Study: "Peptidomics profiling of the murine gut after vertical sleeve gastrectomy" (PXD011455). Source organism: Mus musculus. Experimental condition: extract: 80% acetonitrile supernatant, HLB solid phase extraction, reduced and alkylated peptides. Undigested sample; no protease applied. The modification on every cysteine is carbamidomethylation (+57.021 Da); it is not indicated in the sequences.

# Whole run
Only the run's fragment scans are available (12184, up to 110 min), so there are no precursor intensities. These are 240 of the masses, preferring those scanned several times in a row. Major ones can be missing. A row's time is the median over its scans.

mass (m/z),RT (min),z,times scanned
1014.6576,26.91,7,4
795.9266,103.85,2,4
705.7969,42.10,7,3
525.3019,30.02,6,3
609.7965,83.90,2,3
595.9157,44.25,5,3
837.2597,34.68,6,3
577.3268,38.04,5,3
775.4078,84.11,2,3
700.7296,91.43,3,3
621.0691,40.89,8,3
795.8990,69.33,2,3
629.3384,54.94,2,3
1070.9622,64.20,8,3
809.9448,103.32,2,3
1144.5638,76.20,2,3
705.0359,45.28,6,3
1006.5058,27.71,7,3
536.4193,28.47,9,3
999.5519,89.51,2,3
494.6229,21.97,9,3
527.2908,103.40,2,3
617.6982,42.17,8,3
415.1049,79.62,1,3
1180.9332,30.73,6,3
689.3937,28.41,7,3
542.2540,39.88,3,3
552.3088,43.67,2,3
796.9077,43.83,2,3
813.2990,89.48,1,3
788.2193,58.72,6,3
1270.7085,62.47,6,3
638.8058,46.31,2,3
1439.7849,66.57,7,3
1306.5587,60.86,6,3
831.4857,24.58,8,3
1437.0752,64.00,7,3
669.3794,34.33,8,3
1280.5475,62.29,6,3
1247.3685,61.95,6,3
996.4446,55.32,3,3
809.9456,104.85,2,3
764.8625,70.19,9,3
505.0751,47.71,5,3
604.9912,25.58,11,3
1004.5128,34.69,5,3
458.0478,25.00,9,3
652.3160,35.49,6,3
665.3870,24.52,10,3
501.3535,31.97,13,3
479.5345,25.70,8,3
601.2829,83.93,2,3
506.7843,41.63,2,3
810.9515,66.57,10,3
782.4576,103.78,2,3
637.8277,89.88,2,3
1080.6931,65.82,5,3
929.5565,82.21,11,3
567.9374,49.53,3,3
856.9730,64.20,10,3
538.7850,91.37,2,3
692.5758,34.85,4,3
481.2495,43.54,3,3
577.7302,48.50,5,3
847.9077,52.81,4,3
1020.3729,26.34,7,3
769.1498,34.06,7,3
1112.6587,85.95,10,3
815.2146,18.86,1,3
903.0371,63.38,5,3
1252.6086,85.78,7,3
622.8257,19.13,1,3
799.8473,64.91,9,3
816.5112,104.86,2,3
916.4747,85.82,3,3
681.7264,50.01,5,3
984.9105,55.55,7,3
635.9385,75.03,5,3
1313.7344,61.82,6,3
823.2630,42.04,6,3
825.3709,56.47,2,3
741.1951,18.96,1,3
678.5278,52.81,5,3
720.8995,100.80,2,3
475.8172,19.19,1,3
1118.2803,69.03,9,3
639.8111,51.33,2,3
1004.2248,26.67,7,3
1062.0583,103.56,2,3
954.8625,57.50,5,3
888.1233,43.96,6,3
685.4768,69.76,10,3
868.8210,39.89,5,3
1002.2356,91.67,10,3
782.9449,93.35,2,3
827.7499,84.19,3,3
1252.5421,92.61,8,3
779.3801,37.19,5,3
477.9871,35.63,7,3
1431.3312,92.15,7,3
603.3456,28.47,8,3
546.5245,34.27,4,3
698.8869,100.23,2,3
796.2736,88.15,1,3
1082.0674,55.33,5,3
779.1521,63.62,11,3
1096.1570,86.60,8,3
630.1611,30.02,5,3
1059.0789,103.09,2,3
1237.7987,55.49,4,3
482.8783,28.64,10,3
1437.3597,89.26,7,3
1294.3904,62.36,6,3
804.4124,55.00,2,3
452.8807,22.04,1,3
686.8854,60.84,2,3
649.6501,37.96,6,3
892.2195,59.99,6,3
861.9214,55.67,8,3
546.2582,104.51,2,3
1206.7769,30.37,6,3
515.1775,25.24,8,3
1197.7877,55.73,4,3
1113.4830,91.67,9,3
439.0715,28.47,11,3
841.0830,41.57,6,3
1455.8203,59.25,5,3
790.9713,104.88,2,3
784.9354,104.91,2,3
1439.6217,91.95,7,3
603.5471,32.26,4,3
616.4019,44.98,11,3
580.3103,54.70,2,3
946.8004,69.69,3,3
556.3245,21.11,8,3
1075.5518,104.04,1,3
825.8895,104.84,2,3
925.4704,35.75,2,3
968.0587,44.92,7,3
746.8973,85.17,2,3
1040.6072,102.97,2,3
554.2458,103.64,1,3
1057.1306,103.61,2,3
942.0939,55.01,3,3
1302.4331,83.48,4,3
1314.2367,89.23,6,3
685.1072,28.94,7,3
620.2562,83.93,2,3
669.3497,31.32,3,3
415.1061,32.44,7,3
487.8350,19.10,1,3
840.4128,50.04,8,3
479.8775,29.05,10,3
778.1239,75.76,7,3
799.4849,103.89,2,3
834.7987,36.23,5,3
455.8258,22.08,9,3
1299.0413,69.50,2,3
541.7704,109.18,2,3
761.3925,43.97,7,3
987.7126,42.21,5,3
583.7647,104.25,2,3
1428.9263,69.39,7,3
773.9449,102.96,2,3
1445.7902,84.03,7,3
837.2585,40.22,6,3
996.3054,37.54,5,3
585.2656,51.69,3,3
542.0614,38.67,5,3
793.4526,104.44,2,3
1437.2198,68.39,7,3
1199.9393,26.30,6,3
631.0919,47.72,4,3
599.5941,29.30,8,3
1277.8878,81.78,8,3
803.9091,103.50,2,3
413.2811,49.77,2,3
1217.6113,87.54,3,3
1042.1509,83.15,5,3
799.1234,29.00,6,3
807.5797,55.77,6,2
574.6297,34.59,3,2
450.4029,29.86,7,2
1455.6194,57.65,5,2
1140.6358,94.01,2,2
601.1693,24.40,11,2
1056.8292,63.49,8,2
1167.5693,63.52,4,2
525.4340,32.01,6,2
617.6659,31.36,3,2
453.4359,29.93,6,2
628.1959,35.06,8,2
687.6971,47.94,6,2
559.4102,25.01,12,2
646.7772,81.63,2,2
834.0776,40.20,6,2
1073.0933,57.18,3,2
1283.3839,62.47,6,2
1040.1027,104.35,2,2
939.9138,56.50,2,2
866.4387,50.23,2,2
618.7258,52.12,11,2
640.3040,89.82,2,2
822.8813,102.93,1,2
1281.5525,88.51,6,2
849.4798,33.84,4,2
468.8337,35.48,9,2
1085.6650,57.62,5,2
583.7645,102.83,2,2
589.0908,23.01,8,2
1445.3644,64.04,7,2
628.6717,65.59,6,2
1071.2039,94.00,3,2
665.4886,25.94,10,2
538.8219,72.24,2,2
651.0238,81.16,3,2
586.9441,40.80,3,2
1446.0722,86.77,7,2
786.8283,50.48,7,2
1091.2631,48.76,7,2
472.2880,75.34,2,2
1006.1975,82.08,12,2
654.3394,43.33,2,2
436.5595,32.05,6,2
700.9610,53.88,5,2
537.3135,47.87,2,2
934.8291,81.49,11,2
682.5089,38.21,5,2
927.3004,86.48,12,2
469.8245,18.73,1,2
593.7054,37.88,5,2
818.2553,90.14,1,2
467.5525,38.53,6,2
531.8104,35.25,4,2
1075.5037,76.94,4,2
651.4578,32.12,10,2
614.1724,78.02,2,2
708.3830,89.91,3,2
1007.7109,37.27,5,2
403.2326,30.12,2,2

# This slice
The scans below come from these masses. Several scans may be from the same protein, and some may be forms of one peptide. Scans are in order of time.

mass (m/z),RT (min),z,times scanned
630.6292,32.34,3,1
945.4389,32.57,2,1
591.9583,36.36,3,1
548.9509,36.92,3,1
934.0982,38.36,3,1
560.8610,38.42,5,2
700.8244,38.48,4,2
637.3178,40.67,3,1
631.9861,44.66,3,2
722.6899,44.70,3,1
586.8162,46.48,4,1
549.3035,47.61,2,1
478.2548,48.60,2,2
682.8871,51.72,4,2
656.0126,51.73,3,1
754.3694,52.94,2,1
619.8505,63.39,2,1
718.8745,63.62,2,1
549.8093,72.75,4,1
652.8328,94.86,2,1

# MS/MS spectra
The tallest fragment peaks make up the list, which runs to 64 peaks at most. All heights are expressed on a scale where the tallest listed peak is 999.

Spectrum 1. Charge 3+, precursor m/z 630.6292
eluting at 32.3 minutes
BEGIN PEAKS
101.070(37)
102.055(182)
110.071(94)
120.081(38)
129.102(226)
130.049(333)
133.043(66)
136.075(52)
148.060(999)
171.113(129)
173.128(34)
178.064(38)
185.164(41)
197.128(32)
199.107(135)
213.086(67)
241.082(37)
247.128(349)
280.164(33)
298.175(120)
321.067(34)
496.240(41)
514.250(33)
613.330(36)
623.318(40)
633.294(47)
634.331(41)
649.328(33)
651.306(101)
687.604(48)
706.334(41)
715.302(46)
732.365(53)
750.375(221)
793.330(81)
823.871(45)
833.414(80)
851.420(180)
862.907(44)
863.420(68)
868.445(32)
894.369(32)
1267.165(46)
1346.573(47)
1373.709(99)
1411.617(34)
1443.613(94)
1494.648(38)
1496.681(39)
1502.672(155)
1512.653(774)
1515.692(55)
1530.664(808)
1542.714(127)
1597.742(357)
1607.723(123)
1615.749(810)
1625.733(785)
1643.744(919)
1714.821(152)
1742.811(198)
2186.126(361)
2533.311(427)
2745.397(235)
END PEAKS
Peak assignments: [(148.060, "y1"), (247.128, "y2"), (199.107, "b2"), (298.175, "b3"), (514.250, "b5"), (651.306, "b6"), (750.375, "b7"), (851.420, "b8"), (1530.664, "b14"), (1643.744, "b15"), (1742.811, "b16"), (130.049, "y1-H2O"), (280.164, "b3-H2O"), (496.240, "b5-H2O"), (633.294, "b6-H2O"), (732.365, "b7-H2O"), (833.414, "b8-H2O"), (1512.653, "b14-H2O"), (1625.733, "b15-H2O"), (862.907, "b16-H2O++"), (171.113, "a2"), (1502.672, "a14"), (1615.749, "a15"), (1714.821, "a16"), (197.128, "int. PV"), (321.067, "int. CC"), (649.328, "int. PVSEHV"), (102.055, "E immonium"), (110.071, "H immonium"), (133.043, "C(cam) immonium")]
First choice: TPVSEHVTKCCSGSLVE [firm]
Source protein: Albumin (Alb, P07724)

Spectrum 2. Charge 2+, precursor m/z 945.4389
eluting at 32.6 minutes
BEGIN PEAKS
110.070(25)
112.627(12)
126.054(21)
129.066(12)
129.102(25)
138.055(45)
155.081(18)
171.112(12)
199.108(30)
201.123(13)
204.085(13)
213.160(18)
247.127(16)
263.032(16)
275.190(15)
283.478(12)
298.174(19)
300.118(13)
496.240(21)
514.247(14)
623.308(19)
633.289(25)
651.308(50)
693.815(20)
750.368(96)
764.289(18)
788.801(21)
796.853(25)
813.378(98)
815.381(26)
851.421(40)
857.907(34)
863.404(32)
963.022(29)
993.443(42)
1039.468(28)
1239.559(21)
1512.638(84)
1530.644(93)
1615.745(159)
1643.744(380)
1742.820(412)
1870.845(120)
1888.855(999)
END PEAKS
The same neutral mass as scan 1, in a different charge state and at about the same time. The peaks in common include scan 1's b5, b6, b7, b8, b14, b15, b16 and y2.
Peak assignments: [(247.127, "y2"), (1039.468, "y9"), (1239.559, "y11"), (796.853, "y14++"), (199.108, "b2"), (298.174, "b3"), (514.247, "b5"), (651.308, "b6"), (750.368, "b7"), (851.421, "b8"), (693.815, "b12++"), (1530.644, "b14"), (1643.744, "b15"), (1742.820, "b16"), (496.240, "b5-H2O"), (633.289, "b6-H2O"), (1512.638, "b14-H2O"), (813.378, "b15-H2O++"), (863.404, "b16-NH3++"), (171.112, "a2"), (623.308, "a6"), (1615.745, "a15"), (201.123, "int. VT"), (213.160, "int. LV"), (110.070, "H immonium")]
First choice: TPVSEHVTKCCSGSLVE [firm]
Source protein: Albumin (Alb, P07724)

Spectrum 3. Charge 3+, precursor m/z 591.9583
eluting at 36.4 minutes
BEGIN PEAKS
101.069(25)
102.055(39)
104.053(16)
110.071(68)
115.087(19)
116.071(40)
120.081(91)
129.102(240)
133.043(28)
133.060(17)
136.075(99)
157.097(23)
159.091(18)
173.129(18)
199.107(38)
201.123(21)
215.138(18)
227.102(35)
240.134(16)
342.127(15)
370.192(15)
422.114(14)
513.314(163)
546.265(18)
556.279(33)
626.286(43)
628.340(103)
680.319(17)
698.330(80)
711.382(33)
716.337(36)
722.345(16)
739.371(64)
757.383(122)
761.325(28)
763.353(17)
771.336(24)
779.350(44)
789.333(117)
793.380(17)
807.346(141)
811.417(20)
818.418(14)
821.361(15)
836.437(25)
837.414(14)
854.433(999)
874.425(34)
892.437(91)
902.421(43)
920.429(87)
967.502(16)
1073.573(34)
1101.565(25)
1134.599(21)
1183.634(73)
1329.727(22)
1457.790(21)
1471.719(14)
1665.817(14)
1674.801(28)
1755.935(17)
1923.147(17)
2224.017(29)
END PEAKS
Peak assignments: [(116.071, "y1"), (513.314, "y4"), (628.340, "y5"), (757.383, "y6"), (854.433, "y7"), (1674.801, "y14"), (157.097, "b2"), (546.265, "b5"), (807.346, "b7"), (920.429, "b8"), (739.371, "y6-H2O"), (370.192, "y6-H2O++"), (837.414, "y7-NH3"), (240.134, "b3-H2O"), (789.333, "b7-H2O"), (902.421, "b8-H2O"), (129.102, "a2"), (779.350, "a7"), (892.437, "a8"), (199.107, "int. PE-CO"), (215.138, "int. TL"), (227.102, "int. PE"), (342.127, "int. PED"), (422.114, "int. CCT"), (626.286, "int. PEDQR"), (101.069, "Q immonium"), (102.055, "E immonium"), (133.043, "C(cam) immonium")]
First choice: VGTKCCTLPEDQRLP [firm]
Source protein: Albumin (Alb, P07724)

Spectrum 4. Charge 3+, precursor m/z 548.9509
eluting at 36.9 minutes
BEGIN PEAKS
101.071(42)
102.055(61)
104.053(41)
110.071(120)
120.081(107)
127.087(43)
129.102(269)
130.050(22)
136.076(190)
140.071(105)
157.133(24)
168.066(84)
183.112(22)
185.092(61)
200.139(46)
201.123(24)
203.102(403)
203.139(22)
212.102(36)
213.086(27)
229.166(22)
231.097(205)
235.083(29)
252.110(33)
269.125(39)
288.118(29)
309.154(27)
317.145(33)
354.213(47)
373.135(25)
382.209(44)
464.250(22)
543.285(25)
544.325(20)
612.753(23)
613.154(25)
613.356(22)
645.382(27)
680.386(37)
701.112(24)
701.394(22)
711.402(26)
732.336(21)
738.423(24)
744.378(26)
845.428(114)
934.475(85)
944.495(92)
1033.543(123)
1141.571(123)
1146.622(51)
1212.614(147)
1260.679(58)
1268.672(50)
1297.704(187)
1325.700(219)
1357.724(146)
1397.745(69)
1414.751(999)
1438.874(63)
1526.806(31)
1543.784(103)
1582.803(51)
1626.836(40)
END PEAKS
Peak assignments: [(203.139, "y2"), (934.475, "y8"), (1033.543, "y9"), (1146.622, "y10"), (1260.679, "y11"), (1357.724, "y12"), (1414.751, "y13"), (1543.784, "y14"), (231.097, "b2"), (288.118, "b3"), (213.086, "b2-H2O"), (203.102, "a2"), (183.112, "int. VT-H2O"), (201.123, "int. VT"), (212.102, "int. PN"), (269.125, "int. GPN"), (382.209, "int. GPNL"), (102.055, "E immonium")]
First choice: TEGPNLVTRCKDALA [firm]
Source protein: Albumin (Alb, P07724)

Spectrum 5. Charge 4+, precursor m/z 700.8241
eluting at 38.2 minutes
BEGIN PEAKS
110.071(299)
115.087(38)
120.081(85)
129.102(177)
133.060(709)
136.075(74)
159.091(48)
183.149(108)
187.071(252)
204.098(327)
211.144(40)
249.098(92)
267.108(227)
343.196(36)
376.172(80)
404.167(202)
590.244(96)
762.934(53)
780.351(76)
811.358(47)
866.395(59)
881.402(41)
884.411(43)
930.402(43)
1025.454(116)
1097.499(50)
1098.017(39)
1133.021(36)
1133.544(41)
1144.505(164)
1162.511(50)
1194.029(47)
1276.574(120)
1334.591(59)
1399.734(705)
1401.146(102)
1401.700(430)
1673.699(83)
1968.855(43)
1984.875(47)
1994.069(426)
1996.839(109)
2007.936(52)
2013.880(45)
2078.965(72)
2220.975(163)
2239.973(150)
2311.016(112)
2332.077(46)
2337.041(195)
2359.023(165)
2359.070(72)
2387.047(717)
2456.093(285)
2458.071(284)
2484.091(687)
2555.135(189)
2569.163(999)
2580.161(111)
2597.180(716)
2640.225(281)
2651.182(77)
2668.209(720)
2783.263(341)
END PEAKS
Peak assignments: [(133.060, "y1"), (204.098, "y2"), (267.108, "b2"), (404.167, "b3"), (590.244, "b4"), (1025.454, "b8"), (1162.511, "b9"), (1673.699, "b14"), (930.402, "b15++"), (1996.839, "b16"), (2239.973, "b18"), (2387.047, "b19"), (1194.029, "b19++"), (2484.091, "b20"), (2597.180, "b21"), (866.395, "b21+++"), (2668.209, "b22"), (187.071, "y2-NH3"), (1097.499, "y19-NH3++"), (249.098, "b2-H2O"), (1144.505, "b9-H2O"), (2580.161, "b21-NH3"), (2651.182, "b22-NH3"), (376.172, "a3"), (1968.855, "a16"), (2456.093, "a20"), (2640.225, "a22"), (183.149, "int. PI-CO"), (211.144, "int. PI"), (110.071, "H immonium"), (120.081, "F immonium"), (136.075, "Y immonium"), (159.091, "W immonium")]
First choice: [Acetyl]-SHHWGYSKHNGPENWHKDFPIAN [firm]
Source protein: Carbonic anhydrase 2 (Ca2, P00920)

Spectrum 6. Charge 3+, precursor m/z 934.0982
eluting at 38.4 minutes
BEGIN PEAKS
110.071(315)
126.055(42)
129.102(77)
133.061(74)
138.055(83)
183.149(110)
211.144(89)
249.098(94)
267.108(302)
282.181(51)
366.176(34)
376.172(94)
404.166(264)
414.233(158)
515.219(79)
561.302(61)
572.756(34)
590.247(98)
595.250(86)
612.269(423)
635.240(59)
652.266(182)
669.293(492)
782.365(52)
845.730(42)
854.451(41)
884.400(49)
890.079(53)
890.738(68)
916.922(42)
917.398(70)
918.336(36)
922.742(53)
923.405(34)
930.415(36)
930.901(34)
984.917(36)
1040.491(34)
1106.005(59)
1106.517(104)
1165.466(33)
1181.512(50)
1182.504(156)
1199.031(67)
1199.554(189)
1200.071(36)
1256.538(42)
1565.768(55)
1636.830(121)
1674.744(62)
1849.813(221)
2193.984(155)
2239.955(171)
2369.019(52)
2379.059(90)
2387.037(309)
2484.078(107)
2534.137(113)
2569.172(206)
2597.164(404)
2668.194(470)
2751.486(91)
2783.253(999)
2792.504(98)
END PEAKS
The same neutral mass as scan 5, in a different charge state and at about the same time. Shared peaks include that scan's b4, b15++, b18, b19, b20, b21, b22 and y1.
Peak assignments: [(133.061, "y1"), (414.233, "y4"), (561.302, "y5"), (1106.005, "y19++"), (2534.137, "y21"), (267.108, "b2"), (404.166, "b3"), (590.247, "b4"), (930.415, "b15++"), (2239.955, "b18"), (2387.037, "b19"), (2484.078, "b20"), (2597.164, "b21"), (2668.194, "b22"), (2193.984, "y19-NH3"), (2379.059, "y20-H2O"), (249.098, "b2-H2O"), (572.756, "b9-H2O++"), (2369.019, "b19-H2O"), (376.172, "a3"), (2569.172, "a21"), (183.149, "int. PI-CO"), (211.144, "int. PI"), (282.181, "int. PIA"), (110.071, "H immonium")]
First choice: [Acetyl]-SHHWGYSKHNGPENWHKDFPIAN [good]
Source protein: Carbonic anhydrase 2 (Ca2, P00920)

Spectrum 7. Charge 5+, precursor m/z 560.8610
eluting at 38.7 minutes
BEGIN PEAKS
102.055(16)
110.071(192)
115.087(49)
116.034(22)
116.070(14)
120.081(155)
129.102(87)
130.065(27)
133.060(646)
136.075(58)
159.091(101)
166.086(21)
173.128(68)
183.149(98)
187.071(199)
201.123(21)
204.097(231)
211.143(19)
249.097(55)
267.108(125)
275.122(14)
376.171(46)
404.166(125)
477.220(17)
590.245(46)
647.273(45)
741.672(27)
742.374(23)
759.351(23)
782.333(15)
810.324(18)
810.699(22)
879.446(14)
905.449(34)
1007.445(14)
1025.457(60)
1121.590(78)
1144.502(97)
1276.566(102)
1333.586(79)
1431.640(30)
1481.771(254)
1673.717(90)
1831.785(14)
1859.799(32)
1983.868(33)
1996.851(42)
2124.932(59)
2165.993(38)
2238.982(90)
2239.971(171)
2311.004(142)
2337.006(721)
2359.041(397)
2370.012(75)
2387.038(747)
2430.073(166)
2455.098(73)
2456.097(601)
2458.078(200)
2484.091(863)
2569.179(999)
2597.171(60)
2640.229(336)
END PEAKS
Same neutral mass as scan 5, in a different charge state and at about the same time. Recurring here: scan 5's b14, b16, b18, b19, b20, b21, y1 and y2.
Peak assignments: [(133.060, "y1"), (204.097, "y2"), (267.108, "b2"), (404.166, "b3"), (590.245, "b4"), (810.324, "b6"), (1025.457, "b8"), (1276.566, "b10"), (1333.586, "b11"), (1673.717, "b14"), (1859.799, "b15"), (1996.851, "b16"), (2124.932, "b17"), (2239.971, "b18"), (2387.038, "b19"), (2484.091, "b20"), (2597.171, "b21"), (116.034, "y1-NH3"), (187.071, "y2-NH3"), (249.097, "b2-H2O"), (1007.445, "b8-H2O"), (1144.502, "b9-H2O"), (2370.012, "b19-NH3"), (102.055, "a1"), (376.171, "a3"), (782.333, "a6"), (2359.041, "a19"), (2456.097, "a20"), (2569.179, "a21"), (183.149, "int. PI-CO"), (211.143, "int. PI"), (275.122, "int. HH"), (110.071, "H immonium"), (120.081, "F immonium"), (136.075, "Y immonium"), (159.091, "W immonium")]
First choice: [Acetyl]-SHHWGYSKHNGPENWHKDFPIAN [firm]
Source protein: Carbonic anhydrase 2 (Ca2, P00920)

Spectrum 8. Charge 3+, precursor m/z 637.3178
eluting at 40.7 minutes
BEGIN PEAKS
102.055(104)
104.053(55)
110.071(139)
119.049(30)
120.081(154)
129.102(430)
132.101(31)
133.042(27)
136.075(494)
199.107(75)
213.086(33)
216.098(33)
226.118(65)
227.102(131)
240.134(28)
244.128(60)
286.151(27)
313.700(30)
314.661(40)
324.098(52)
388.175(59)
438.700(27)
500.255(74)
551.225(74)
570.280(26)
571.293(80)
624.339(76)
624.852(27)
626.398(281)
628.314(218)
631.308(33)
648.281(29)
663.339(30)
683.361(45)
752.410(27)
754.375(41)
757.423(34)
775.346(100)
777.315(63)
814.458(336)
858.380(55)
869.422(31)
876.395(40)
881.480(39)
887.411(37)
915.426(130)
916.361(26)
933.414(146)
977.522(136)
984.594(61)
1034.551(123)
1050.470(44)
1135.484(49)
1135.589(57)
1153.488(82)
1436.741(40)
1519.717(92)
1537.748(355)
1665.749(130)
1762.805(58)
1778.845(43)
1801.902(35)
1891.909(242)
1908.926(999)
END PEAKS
Peak assignments: [(132.101, "y1"), (626.398, "y5"), (313.700, "y5++"), (814.458, "y7"), (977.522, "y8"), (1034.551, "y9"), (1135.589, "y10"), (500.255, "b5"), (571.293, "b6"), (286.151, "b6++"), (628.314, "b7"), (314.661, "b7++"), (775.346, "b8"), (388.175, "b8++"), (876.395, "b9"), (438.700, "b9++"), (933.414, "b10"), (1153.488, "b12"), (1665.749, "b16"), (1778.845, "b17"), (858.380, "b9-H2O"), (869.422, "b10-CH4SO"), (1135.484, "b12-H2O"), (631.308, "precursor-H2O+++"), (216.098, "int. SQ"), (104.053, "M immonium"), (136.075, "Y immonium")]
First choice: RGASQAGM[Oxidation]TGYGMPRQIL [firm]
Source protein: Transgelin-2 (Tagln2, Q9WVA4)

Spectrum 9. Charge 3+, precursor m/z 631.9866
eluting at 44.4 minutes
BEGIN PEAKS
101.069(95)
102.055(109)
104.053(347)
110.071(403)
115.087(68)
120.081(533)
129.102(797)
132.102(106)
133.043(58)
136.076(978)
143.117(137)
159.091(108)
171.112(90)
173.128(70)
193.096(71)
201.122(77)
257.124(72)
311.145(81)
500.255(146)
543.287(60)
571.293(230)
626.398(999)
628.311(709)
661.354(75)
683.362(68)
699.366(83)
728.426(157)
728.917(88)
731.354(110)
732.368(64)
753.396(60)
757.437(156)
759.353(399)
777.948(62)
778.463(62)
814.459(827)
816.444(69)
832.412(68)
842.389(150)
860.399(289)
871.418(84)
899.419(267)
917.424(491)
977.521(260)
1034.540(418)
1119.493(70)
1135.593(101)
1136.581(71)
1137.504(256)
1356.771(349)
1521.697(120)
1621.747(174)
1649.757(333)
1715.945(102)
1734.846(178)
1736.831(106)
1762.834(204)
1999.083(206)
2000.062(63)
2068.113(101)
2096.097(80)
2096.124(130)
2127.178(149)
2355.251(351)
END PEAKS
Against scan 8, the neutral mass is about 15.99 Da lighter. Shared peaks include that scan's b6, b7, y1, y5, y7, y8, y9 and y10. Shifted by that mass: that scan's b8 to 759.353, b9 to 860.399, b10 to 917.424, b12 to 1137.504, b16 to 1649.757.
Peak assignments: [(132.102, "y1"), (626.398, "y5"), (757.437, "y6"), (814.459, "y7"), (977.521, "y8"), (1034.540, "y9"), (1135.593, "y10"), (500.255, "b5"), (571.293, "b6"), (628.311, "b7"), (759.353, "b8"), (860.399, "b9"), (917.424, "b10"), (1137.504, "b12"), (1521.697, "b15"), (1649.757, "b16"), (1762.834, "b17"), (842.389, "b9-H2O"), (899.419, "b10-H2O"), (1119.493, "b12-H2O"), (731.354, "a8"), (832.412, "a9"), (1734.846, "a17"), (257.124, "int. QAG"), (101.069, "Q immonium"), (104.053, "M immonium"), (136.076, "Y immonium")]
First choice: RGASQAGMTGYGMPRQIL [firm]
Source protein: Transgelin-2 (Tagln2, Q9WVA4)

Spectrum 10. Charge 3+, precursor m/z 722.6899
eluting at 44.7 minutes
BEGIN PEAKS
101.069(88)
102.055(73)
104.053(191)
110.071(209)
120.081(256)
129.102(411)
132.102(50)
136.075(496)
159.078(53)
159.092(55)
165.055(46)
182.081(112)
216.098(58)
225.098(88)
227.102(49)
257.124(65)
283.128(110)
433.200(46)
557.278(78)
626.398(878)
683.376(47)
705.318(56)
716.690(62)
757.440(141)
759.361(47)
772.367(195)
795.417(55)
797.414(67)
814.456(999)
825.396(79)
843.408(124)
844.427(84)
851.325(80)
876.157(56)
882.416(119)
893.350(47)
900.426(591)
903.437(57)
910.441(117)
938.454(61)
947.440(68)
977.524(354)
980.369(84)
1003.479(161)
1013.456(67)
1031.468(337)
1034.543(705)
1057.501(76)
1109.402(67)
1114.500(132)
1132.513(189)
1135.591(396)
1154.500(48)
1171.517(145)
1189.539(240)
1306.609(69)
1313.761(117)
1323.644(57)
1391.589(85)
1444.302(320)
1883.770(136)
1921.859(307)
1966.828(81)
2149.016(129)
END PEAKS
Against scan 9, the neutral mass is about 272.11 Da heavier. The peaks in common include that scan's y1, y5, y6, y7, y8, y9 and y10. Moved by the same mass: scan 9's b5 to 772.367 (b8 here), b6 to 843.408 (b9 here), b7 to 900.426 (b10 here), b8 to 1031.468 (b11 here), b9 to 1132.513 (b12 here).
Peak assignments: [(132.102, "y1"), (626.398, "y5"), (757.440, "y6"), (814.456, "y7"), (977.524, "y8"), (1034.543, "y9"), (1135.591, "y10"), (1323.644, "y12"), (159.078, "b2"), (557.278, "b6"), (772.367, "b8"), (843.408, "b9"), (900.426, "b10"), (1031.468, "b11"), (1132.513, "b12"), (1189.539, "b13"), (705.318, "b15++"), (1921.859, "b19"), (825.396, "b9-H2O"), (882.416, "b10-H2O"), (1013.456, "b11-H2O"), (1114.500, "b12-H2O"), (1171.517, "b13-H2O"), (1003.479, "a11"), (716.690, "precursor-H2O+++"), (216.098, "int. TN"), (257.124, "int. QAG"), (104.053, "M immonium"), (136.075, "Y immonium")]
First choice: GTNRGASQAGMTGYGMPRQIL [firm]
Source protein: Transgelin-2 (Tagln2, Q9WVA4)

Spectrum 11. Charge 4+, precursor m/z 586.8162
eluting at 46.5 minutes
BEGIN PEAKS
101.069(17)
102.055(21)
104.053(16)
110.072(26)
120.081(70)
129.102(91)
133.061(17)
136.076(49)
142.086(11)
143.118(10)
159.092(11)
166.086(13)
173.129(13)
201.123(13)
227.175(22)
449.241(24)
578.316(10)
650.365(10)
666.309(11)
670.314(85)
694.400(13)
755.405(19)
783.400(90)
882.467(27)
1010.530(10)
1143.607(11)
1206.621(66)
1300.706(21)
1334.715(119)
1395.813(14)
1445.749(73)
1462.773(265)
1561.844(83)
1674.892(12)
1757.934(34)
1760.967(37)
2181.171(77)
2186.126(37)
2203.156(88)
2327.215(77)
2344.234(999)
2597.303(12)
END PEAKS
Peak assignments: [(1206.621, "y10"), (1334.715, "y11"), (1462.773, "y12"), (1561.844, "y13"), (2203.156, "y18"), (142.086, "b1"), (670.314, "b5"), (783.400, "b6"), (882.467, "b7"), (1010.530, "b8"), (1445.749, "y12-NH3"), (2186.126, "y18-NH3"), (755.405, "a6"), (2344.234, "precursor"), (102.055, "E immonium"), (136.076, "Y immonium")]
First choice: [Acetyl]-VDREQLVQKARLAEQAERY [good]
Source protein: 14-3-3 protein gamma (Ywhag, P61982)

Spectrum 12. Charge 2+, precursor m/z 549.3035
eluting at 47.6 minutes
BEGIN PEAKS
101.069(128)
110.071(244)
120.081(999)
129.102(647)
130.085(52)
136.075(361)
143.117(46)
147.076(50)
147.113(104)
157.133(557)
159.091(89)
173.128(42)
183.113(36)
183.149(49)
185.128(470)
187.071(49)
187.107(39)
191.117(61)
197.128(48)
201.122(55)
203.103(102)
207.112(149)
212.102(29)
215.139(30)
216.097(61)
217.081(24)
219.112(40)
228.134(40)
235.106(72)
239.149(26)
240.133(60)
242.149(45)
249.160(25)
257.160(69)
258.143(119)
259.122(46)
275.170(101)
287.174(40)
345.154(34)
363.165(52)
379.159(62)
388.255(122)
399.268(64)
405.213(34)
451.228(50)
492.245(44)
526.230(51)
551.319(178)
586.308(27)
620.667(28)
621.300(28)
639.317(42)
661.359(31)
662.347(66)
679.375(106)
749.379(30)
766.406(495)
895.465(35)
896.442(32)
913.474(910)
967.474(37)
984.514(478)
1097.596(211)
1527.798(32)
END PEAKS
Peak assignments: [(147.113, "y1"), (275.170, "y2"), (388.255, "y3"), (551.319, "y4"), (679.375, "y5"), (766.406, "y6"), (913.474, "y7"), (984.514, "y8"), (185.128, "b2"), (129.102, "y1-H2O"), (130.085, "y1-NH3"), (257.160, "y2-H2O"), (258.143, "y2-NH3"), (662.347, "y5-NH3"), (749.379, "y6-NH3"), (895.465, "y7-H2O"), (896.442, "y7-NH3"), (157.133, "a2"), (1097.596, "precursor"), (191.117, "int. AF-CO"), (207.112, "int. FS-CO"), (216.097, "int. SQ"), (219.112, "int. AF"), (235.106, "int. FS"), (242.149, "int. LQ"), (345.154, "int. FSQ-H2O"), (363.165, "int. FSQ"), (379.159, "int. SQY"), (405.213, "int. QYL"), (492.245, "int. SQYL"), (526.230, "int. FSQY"), (101.069, "Q immonium"), (120.081, "F immonium"), (136.075, "Y immonium")]
First choice: IAFSQYLQK [firm]
Source protein: Albumin (Alb, P07724)

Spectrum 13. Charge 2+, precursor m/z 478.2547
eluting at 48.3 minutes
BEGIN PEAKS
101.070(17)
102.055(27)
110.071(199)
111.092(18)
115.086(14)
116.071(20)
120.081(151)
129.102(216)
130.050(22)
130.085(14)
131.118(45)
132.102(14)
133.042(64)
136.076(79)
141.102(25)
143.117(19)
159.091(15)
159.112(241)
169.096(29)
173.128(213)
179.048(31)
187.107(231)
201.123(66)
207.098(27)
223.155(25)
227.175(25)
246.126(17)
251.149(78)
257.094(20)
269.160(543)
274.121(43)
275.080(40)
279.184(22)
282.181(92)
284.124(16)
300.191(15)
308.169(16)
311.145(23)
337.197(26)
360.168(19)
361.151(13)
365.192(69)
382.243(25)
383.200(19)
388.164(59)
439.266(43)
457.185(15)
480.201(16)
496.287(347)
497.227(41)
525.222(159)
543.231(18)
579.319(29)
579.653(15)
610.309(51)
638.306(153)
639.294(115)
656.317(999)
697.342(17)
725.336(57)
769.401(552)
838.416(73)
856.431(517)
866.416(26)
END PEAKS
Peak assignments: [(132.102, "y1"), (269.160, "y2"), (382.243, "y3"), (439.266, "y4"), (496.287, "y5"), (656.317, "y6"), (769.401, "y7"), (856.431, "y8"), (187.107, "b2"), (300.191, "b3"), (251.149, "y2-H2O"), (838.416, "y8-H2O"), (169.096, "b2-H2O"), (282.181, "b3-H2O"), (159.112, "a2"), (173.128, "int. SI-CO"), (201.123, "int. SI"), (246.126, "int. IC-CO"), (274.121, "int. IC"), (275.080, "int. CGG"), (308.169, "int. GIH"), (361.151, "int. SIC"), (365.192, "int. GGIH"), (388.164, "int. ICGG"), (110.071, "H immonium"), (133.042, "C(cam) immonium")]
First choice: VSICGGIHL [firm]
Source protein: Gastrokine-2 (Gkn2, Q9CQS6)

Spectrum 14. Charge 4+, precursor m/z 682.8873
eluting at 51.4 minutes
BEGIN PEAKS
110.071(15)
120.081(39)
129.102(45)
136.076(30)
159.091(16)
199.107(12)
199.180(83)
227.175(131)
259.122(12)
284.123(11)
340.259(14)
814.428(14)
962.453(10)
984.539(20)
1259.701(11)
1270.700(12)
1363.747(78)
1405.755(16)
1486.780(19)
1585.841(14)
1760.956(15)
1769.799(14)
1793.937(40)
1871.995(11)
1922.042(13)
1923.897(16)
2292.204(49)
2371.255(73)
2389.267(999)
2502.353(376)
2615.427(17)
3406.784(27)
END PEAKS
Peak assignments: none
First choice: none found

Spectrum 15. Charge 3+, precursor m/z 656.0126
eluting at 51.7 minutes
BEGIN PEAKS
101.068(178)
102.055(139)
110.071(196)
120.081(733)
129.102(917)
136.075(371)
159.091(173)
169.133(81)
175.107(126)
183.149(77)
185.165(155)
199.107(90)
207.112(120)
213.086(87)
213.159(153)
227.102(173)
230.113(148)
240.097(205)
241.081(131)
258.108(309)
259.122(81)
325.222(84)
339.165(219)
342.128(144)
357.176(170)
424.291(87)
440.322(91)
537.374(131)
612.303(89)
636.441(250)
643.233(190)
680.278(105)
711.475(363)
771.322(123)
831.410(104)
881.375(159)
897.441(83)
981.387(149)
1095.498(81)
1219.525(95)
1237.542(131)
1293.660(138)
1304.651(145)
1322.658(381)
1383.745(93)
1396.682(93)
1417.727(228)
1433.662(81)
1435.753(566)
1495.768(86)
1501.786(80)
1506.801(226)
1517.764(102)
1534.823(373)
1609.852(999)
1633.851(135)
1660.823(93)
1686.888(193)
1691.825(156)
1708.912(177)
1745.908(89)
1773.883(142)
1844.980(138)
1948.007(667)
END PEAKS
Peak assignments: [(175.107, "y2"), (711.475, "y7"), (1383.745, "y12"), (1609.852, "y14"), (1708.912, "y15"), (258.108, "b2"), (357.176, "b3"), (1495.768, "y13-NH3"), (240.097, "b2-H2O"), (241.081, "b2-NH3"), (339.165, "b3-H2O"), (680.278, "b6-H2O"), (981.387, "b8-H2O"), (1237.542, "b10-H2O"), (1433.662, "b12-H2O"), (1660.823, "b14-H2O"), (831.410, "b14-NH3++"), (1773.883, "b15-H2O"), (230.113, "a2"), (325.222, "int. PVK"), (342.128, "int. PED"), (424.291, "int. PVKV"), (440.322, "int. VKVL"), (537.374, "int. PVKVL"), (636.441, "int. PVKVLV"), (643.233, "int. PEDWD"), (102.055, "E immonium"), (159.091, "W immonium")]
First choice: QEVPEDWDKQPVKVLVG [good]
Source protein: Protein disulfide-isomerase (P4hb, P09103)

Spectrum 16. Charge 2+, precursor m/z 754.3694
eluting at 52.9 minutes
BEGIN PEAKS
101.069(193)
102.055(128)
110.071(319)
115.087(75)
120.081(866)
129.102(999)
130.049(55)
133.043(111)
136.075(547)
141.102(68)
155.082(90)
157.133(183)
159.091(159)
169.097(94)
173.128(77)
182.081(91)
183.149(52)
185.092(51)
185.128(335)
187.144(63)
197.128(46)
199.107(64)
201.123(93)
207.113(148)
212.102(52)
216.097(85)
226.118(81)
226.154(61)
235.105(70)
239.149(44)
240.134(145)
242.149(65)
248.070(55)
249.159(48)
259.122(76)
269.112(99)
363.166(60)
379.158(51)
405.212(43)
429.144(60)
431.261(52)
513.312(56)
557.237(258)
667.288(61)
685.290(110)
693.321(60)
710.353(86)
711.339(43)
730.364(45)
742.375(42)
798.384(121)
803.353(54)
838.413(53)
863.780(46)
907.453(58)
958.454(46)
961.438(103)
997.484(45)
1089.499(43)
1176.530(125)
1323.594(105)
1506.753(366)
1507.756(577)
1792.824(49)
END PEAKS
Compared with scan 12, the neutral mass is about 410.13 Da heavier. The peaks in common include scan 12's b2. Moved by the same mass: that scan's y1 to 557.237 (y4 here), y2 to 685.290 (y5 here), y3 to 798.384 (y6 here), y4 to 961.438 (y7 here), y5 to 1089.499 (y8 here).
Peak assignments: [(182.081, "y1"), (269.112, "y2"), (429.144, "y3"), (557.237, "y4"), (685.290, "y5"), (798.384, "y6"), (961.438, "y7"), (1089.499, "y8"), (1176.530, "y9"), (1323.594, "y10"), (185.128, "b2"), (710.353, "b6"), (667.288, "y5-H2O"), (693.321, "b6-NH3"), (157.133, "a2"), (363.166, "int. FSQ"), (379.158, "int. SQY"), (405.212, "int. QYL"), (101.069, "Q immonium"), (120.081, "F immonium"), (133.043, "C(cam) immonium"), (136.075, "Y immonium")]
First choice: IAFSQYLQKCSY [firm]
Source protein: Albumin (Alb, P07724)

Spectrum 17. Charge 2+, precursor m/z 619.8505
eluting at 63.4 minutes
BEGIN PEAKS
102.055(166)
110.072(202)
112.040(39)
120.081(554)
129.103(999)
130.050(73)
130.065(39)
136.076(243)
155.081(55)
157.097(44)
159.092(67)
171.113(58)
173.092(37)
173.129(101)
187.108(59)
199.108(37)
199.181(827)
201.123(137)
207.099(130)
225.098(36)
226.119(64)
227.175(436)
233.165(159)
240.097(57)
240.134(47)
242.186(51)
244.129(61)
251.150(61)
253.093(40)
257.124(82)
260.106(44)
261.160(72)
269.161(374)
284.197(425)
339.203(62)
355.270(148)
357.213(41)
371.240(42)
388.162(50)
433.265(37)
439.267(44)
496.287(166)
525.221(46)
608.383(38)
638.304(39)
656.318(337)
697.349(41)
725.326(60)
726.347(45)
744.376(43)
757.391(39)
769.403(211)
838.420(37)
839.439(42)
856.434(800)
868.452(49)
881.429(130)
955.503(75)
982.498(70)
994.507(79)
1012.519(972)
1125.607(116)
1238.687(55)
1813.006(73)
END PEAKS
Compared with scan 13, the neutral mass is about 283.19 Da heavier. Shared peaks include scan 13's y2, y4, y5, y6, y7 and y8.
Peak assignments: [(269.161, "y2"), (439.267, "y4"), (496.287, "y5"), (656.318, "y6"), (769.403, "y7"), (856.434, "y8"), (955.503, "y9"), (1012.519, "y10"), (1125.607, "y11"), (227.175, "b2"), (284.197, "b3"), (251.150, "y2-H2O"), (838.420, "y8-H2O"), (994.507, "y10-H2O"), (839.439, "b9-H2O"), (199.181, "a2"), (1238.687, "precursor"), (129.103, "int. GV-CO"), (157.097, "int. GV"), (171.113, "int. LG"), (173.129, "int. SI-CO"), (187.108, "int. VS"), (201.123, "int. SI"), (226.119, "int. GVS-H2O"), (244.129, "int. GVS"), (357.213, "int. LGVS"), (388.162, "int. ICGG"), (110.072, "H immonium")]
First choice: ILGVSICGGIHL [firm]
Source protein: Gastrokine-2 (Gkn2, Q9CQS6)

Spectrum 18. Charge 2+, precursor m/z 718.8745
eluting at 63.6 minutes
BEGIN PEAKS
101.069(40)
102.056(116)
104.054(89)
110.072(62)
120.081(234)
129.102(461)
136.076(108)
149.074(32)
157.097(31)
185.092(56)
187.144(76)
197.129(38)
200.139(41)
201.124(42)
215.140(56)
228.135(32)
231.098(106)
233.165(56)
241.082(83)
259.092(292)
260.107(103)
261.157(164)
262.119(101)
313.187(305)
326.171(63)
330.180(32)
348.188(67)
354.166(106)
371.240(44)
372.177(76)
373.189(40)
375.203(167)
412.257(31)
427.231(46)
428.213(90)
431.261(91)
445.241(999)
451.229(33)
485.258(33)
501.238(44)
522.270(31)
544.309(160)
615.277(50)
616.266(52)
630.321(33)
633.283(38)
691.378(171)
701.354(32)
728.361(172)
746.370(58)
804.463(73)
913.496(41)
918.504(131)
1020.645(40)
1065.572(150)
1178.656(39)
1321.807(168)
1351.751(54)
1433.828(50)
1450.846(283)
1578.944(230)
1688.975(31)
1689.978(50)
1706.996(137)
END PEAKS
Peak assignments: [(261.157, "y2"), (348.188, "y3"), (445.241, "y4"), (544.309, "y5"), (691.378, "y6"), (804.463, "y7"), (918.504, "y8"), (1065.572, "y9"), (1178.656, "y10"), (259.092, "b2"), (372.177, "b3"), (633.283, "b5"), (746.370, "b6"), (330.180, "y3-H2O"), (427.231, "y4-H2O"), (428.213, "y4-NH3"), (241.082, "b2-H2O"), (354.166, "b3-H2O"), (501.238, "b4-H2O"), (615.277, "b5-H2O"), (616.266, "b5-NH3"), (728.361, "b6-H2O"), (102.056, "a1"), (231.098, "a2"), (157.097, "int. PS-CO"), (185.092, "int. PS"), (197.129, "int. VP"), (200.139, "int. NI-CO"), (228.135, "int. NI"), (262.119, "int. FN"), (313.187, "int. PSK"), (375.203, "int. IFN"), (412.257, "int. VPSK"), (522.270, "int. FNIF"), (120.081, "F immonium")]
First choice: EEIFNIFVPSKN [firm]
Source protein: Gastrokine-2 (Gkn2, Q9CQS6)

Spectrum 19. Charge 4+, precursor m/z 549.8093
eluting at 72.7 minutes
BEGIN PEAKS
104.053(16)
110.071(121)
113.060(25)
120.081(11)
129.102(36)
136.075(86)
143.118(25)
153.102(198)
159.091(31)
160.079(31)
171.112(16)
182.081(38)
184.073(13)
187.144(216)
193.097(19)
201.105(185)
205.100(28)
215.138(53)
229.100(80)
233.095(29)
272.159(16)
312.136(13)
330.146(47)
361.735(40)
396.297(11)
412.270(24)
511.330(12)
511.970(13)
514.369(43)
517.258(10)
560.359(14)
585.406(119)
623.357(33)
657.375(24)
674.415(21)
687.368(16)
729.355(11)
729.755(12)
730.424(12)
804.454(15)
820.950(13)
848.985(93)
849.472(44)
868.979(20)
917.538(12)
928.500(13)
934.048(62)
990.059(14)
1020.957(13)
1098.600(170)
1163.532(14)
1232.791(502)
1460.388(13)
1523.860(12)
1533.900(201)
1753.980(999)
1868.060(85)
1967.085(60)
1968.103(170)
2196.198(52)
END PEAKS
Peak assignments: [(514.369, "y4"), (585.406, "y5"), (361.735, "y6++"), (560.359, "y10++"), (1232.791, "y11"), (674.415, "y12++"), (1533.900, "y13"), (511.970, "y13+++"), (848.985, "y14++"), (1753.980, "y15"), (934.048, "y16++"), (1968.103, "y17"), (229.100, "b2"), (330.146, "b3"), (868.979, "y15-NH3++"), (312.136, "b3-H2O"), (729.355, "b13-NH3++"), (201.105, "a2"), (1098.600, "precursor++"), (2196.198, "precursor"), (143.118, "int. LG-CO"), (171.112, "int. LG"), (187.144, "int. TL-CO"), (205.100, "int. MT-CO"), (215.138, "int. TL"), (233.095, "int. MT"), (272.159, "int. TLG"), (104.053, "M immonium"), (110.071, "H immonium"), (136.075, "Y immonium"), (159.091, "W immonium")]
First choice: PMTLGYWDIRGLAHAIRLL [firm]
Source protein: Glutathione S-transferase Mu 4 (Gstm4, Q8R5I6) (or a close relative)

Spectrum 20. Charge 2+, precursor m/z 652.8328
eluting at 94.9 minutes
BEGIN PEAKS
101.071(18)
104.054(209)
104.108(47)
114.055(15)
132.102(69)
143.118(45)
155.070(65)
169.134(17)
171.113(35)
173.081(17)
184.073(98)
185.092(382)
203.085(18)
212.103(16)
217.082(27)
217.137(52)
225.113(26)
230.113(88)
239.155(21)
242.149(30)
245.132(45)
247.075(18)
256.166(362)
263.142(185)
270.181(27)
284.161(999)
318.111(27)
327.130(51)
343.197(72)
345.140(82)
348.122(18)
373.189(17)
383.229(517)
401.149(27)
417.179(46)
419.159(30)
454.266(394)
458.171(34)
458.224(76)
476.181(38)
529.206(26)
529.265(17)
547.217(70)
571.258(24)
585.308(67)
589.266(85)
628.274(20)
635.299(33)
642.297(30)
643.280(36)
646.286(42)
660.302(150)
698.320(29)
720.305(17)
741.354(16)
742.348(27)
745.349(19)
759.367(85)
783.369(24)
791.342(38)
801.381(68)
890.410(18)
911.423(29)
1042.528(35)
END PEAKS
Peak assignments: [(132.102, "y1"), (263.142, "y2"), (114.055, "b1"), (185.092, "b2"), (284.161, "b3"), (383.229, "b4"), (454.266, "b5"), (585.308, "b6"), (801.381, "b8"), (1042.528, "b10"), (245.132, "y2-H2O"), (783.369, "b8-H2O"), (911.423, "b9-H2O"), (256.166, "a3"), (143.118, "int. AV-CO"), (171.113, "int. AV"), (203.085, "int. AM"), (212.103, "int. TQ-H2O"), (217.082, "int. DT"), (230.113, "int. TQ"), (242.149, "int. QL"), (247.075, "int. MD"), (270.181, "int. AVV"), (318.111, "int. AMD"), (327.130, "int. DTQ-H2O"), (343.197, "int. TQL"), (345.140, "int. DTQ"), (348.122, "int. MDT"), (373.189, "int. QLM"), (417.179, "int. VAMD"), (419.159, "int. AMDT"), (458.224, "int. DTQL"), (476.181, "int. MDTQ"), (101.071, "Q immonium"), (104.054, "M immonium")]
First choice: [Acetyl]-AAVVAMDTQLML [firm]
Source protein: DENN domain-containing protein 10 (Dennd10, Q9D8N2)

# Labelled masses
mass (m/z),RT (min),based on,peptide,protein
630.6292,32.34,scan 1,TPVSEHVTKCCSGSLVE,Alb
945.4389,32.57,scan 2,TPVSEHVTKCCSGSLVE,Alb
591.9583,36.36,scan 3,VGTKCCTLPEDQRLP,Alb
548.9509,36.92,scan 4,TEGPNLVTRCKDALA,Alb
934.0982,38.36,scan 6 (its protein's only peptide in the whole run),[Acetyl]-SHHWGYSKHNGPENWHKDFPIAN,Ca2 (rests on one peptide)
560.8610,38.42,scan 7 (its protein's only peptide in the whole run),[Acetyl]-SHHWGYSKHNGPENWHKDFPIAN,Ca2 (rests on one peptide)
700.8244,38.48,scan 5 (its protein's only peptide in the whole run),[Acetyl]-SHHWGYSKHNGPENWHKDFPIAN,Ca2 (rests on one peptide)
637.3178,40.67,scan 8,RGASQAGM[Oxidation]TGYGMPRQIL,Tagln2
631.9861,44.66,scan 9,RGASQAGMTGYGMPRQIL,Tagln2
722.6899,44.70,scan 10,GTNRGASQAGMTGYGMPRQIL,Tagln2
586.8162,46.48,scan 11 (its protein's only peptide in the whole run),[Acetyl]-VDREQLVQKARLAEQAERY,Ywhag (rests on one peptide)
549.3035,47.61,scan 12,IAFSQYLQK,Alb
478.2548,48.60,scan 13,VSICGGIHL,Gkn2
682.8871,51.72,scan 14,unknown,-
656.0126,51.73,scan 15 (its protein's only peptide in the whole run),QEVPEDWDKQPVKVLVG,P4hb (rests on one peptide)
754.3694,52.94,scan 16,IAFSQYLQKCSY,Alb
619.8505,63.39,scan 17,ILGVSICGGIHL,Gkn2
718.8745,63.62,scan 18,EEIFNIFVPSKN,Gkn2
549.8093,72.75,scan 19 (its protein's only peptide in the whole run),PMTLGYWDIRGLAHAIRLL,Gstm4 (or a close relative) (rests on one peptide)
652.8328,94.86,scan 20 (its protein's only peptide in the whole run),[Acetyl]-AAVVAMDTQLML,Dennd10 (rests on one peptide)

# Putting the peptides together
- Scans 1, 2, 3, 4, 12 and 16: 5 peptides of Albumin (Alb, P07724). These scans cover residues 49-60, 457-471, 491-507 and 594-608 of its 608 residues.
- Scans 8, 9 and 10: 2 peptides of Transgelin-2 (Tagln2, Q9WVA4). These scans cover residues 179-199 of its 199 residues.
- Scans 13, 17 and 18: 3 peptides of Gastrokine-2 (Gkn2, Q9CQS6). These scans cover residues 21-32 and 173-184 of its 184 residues.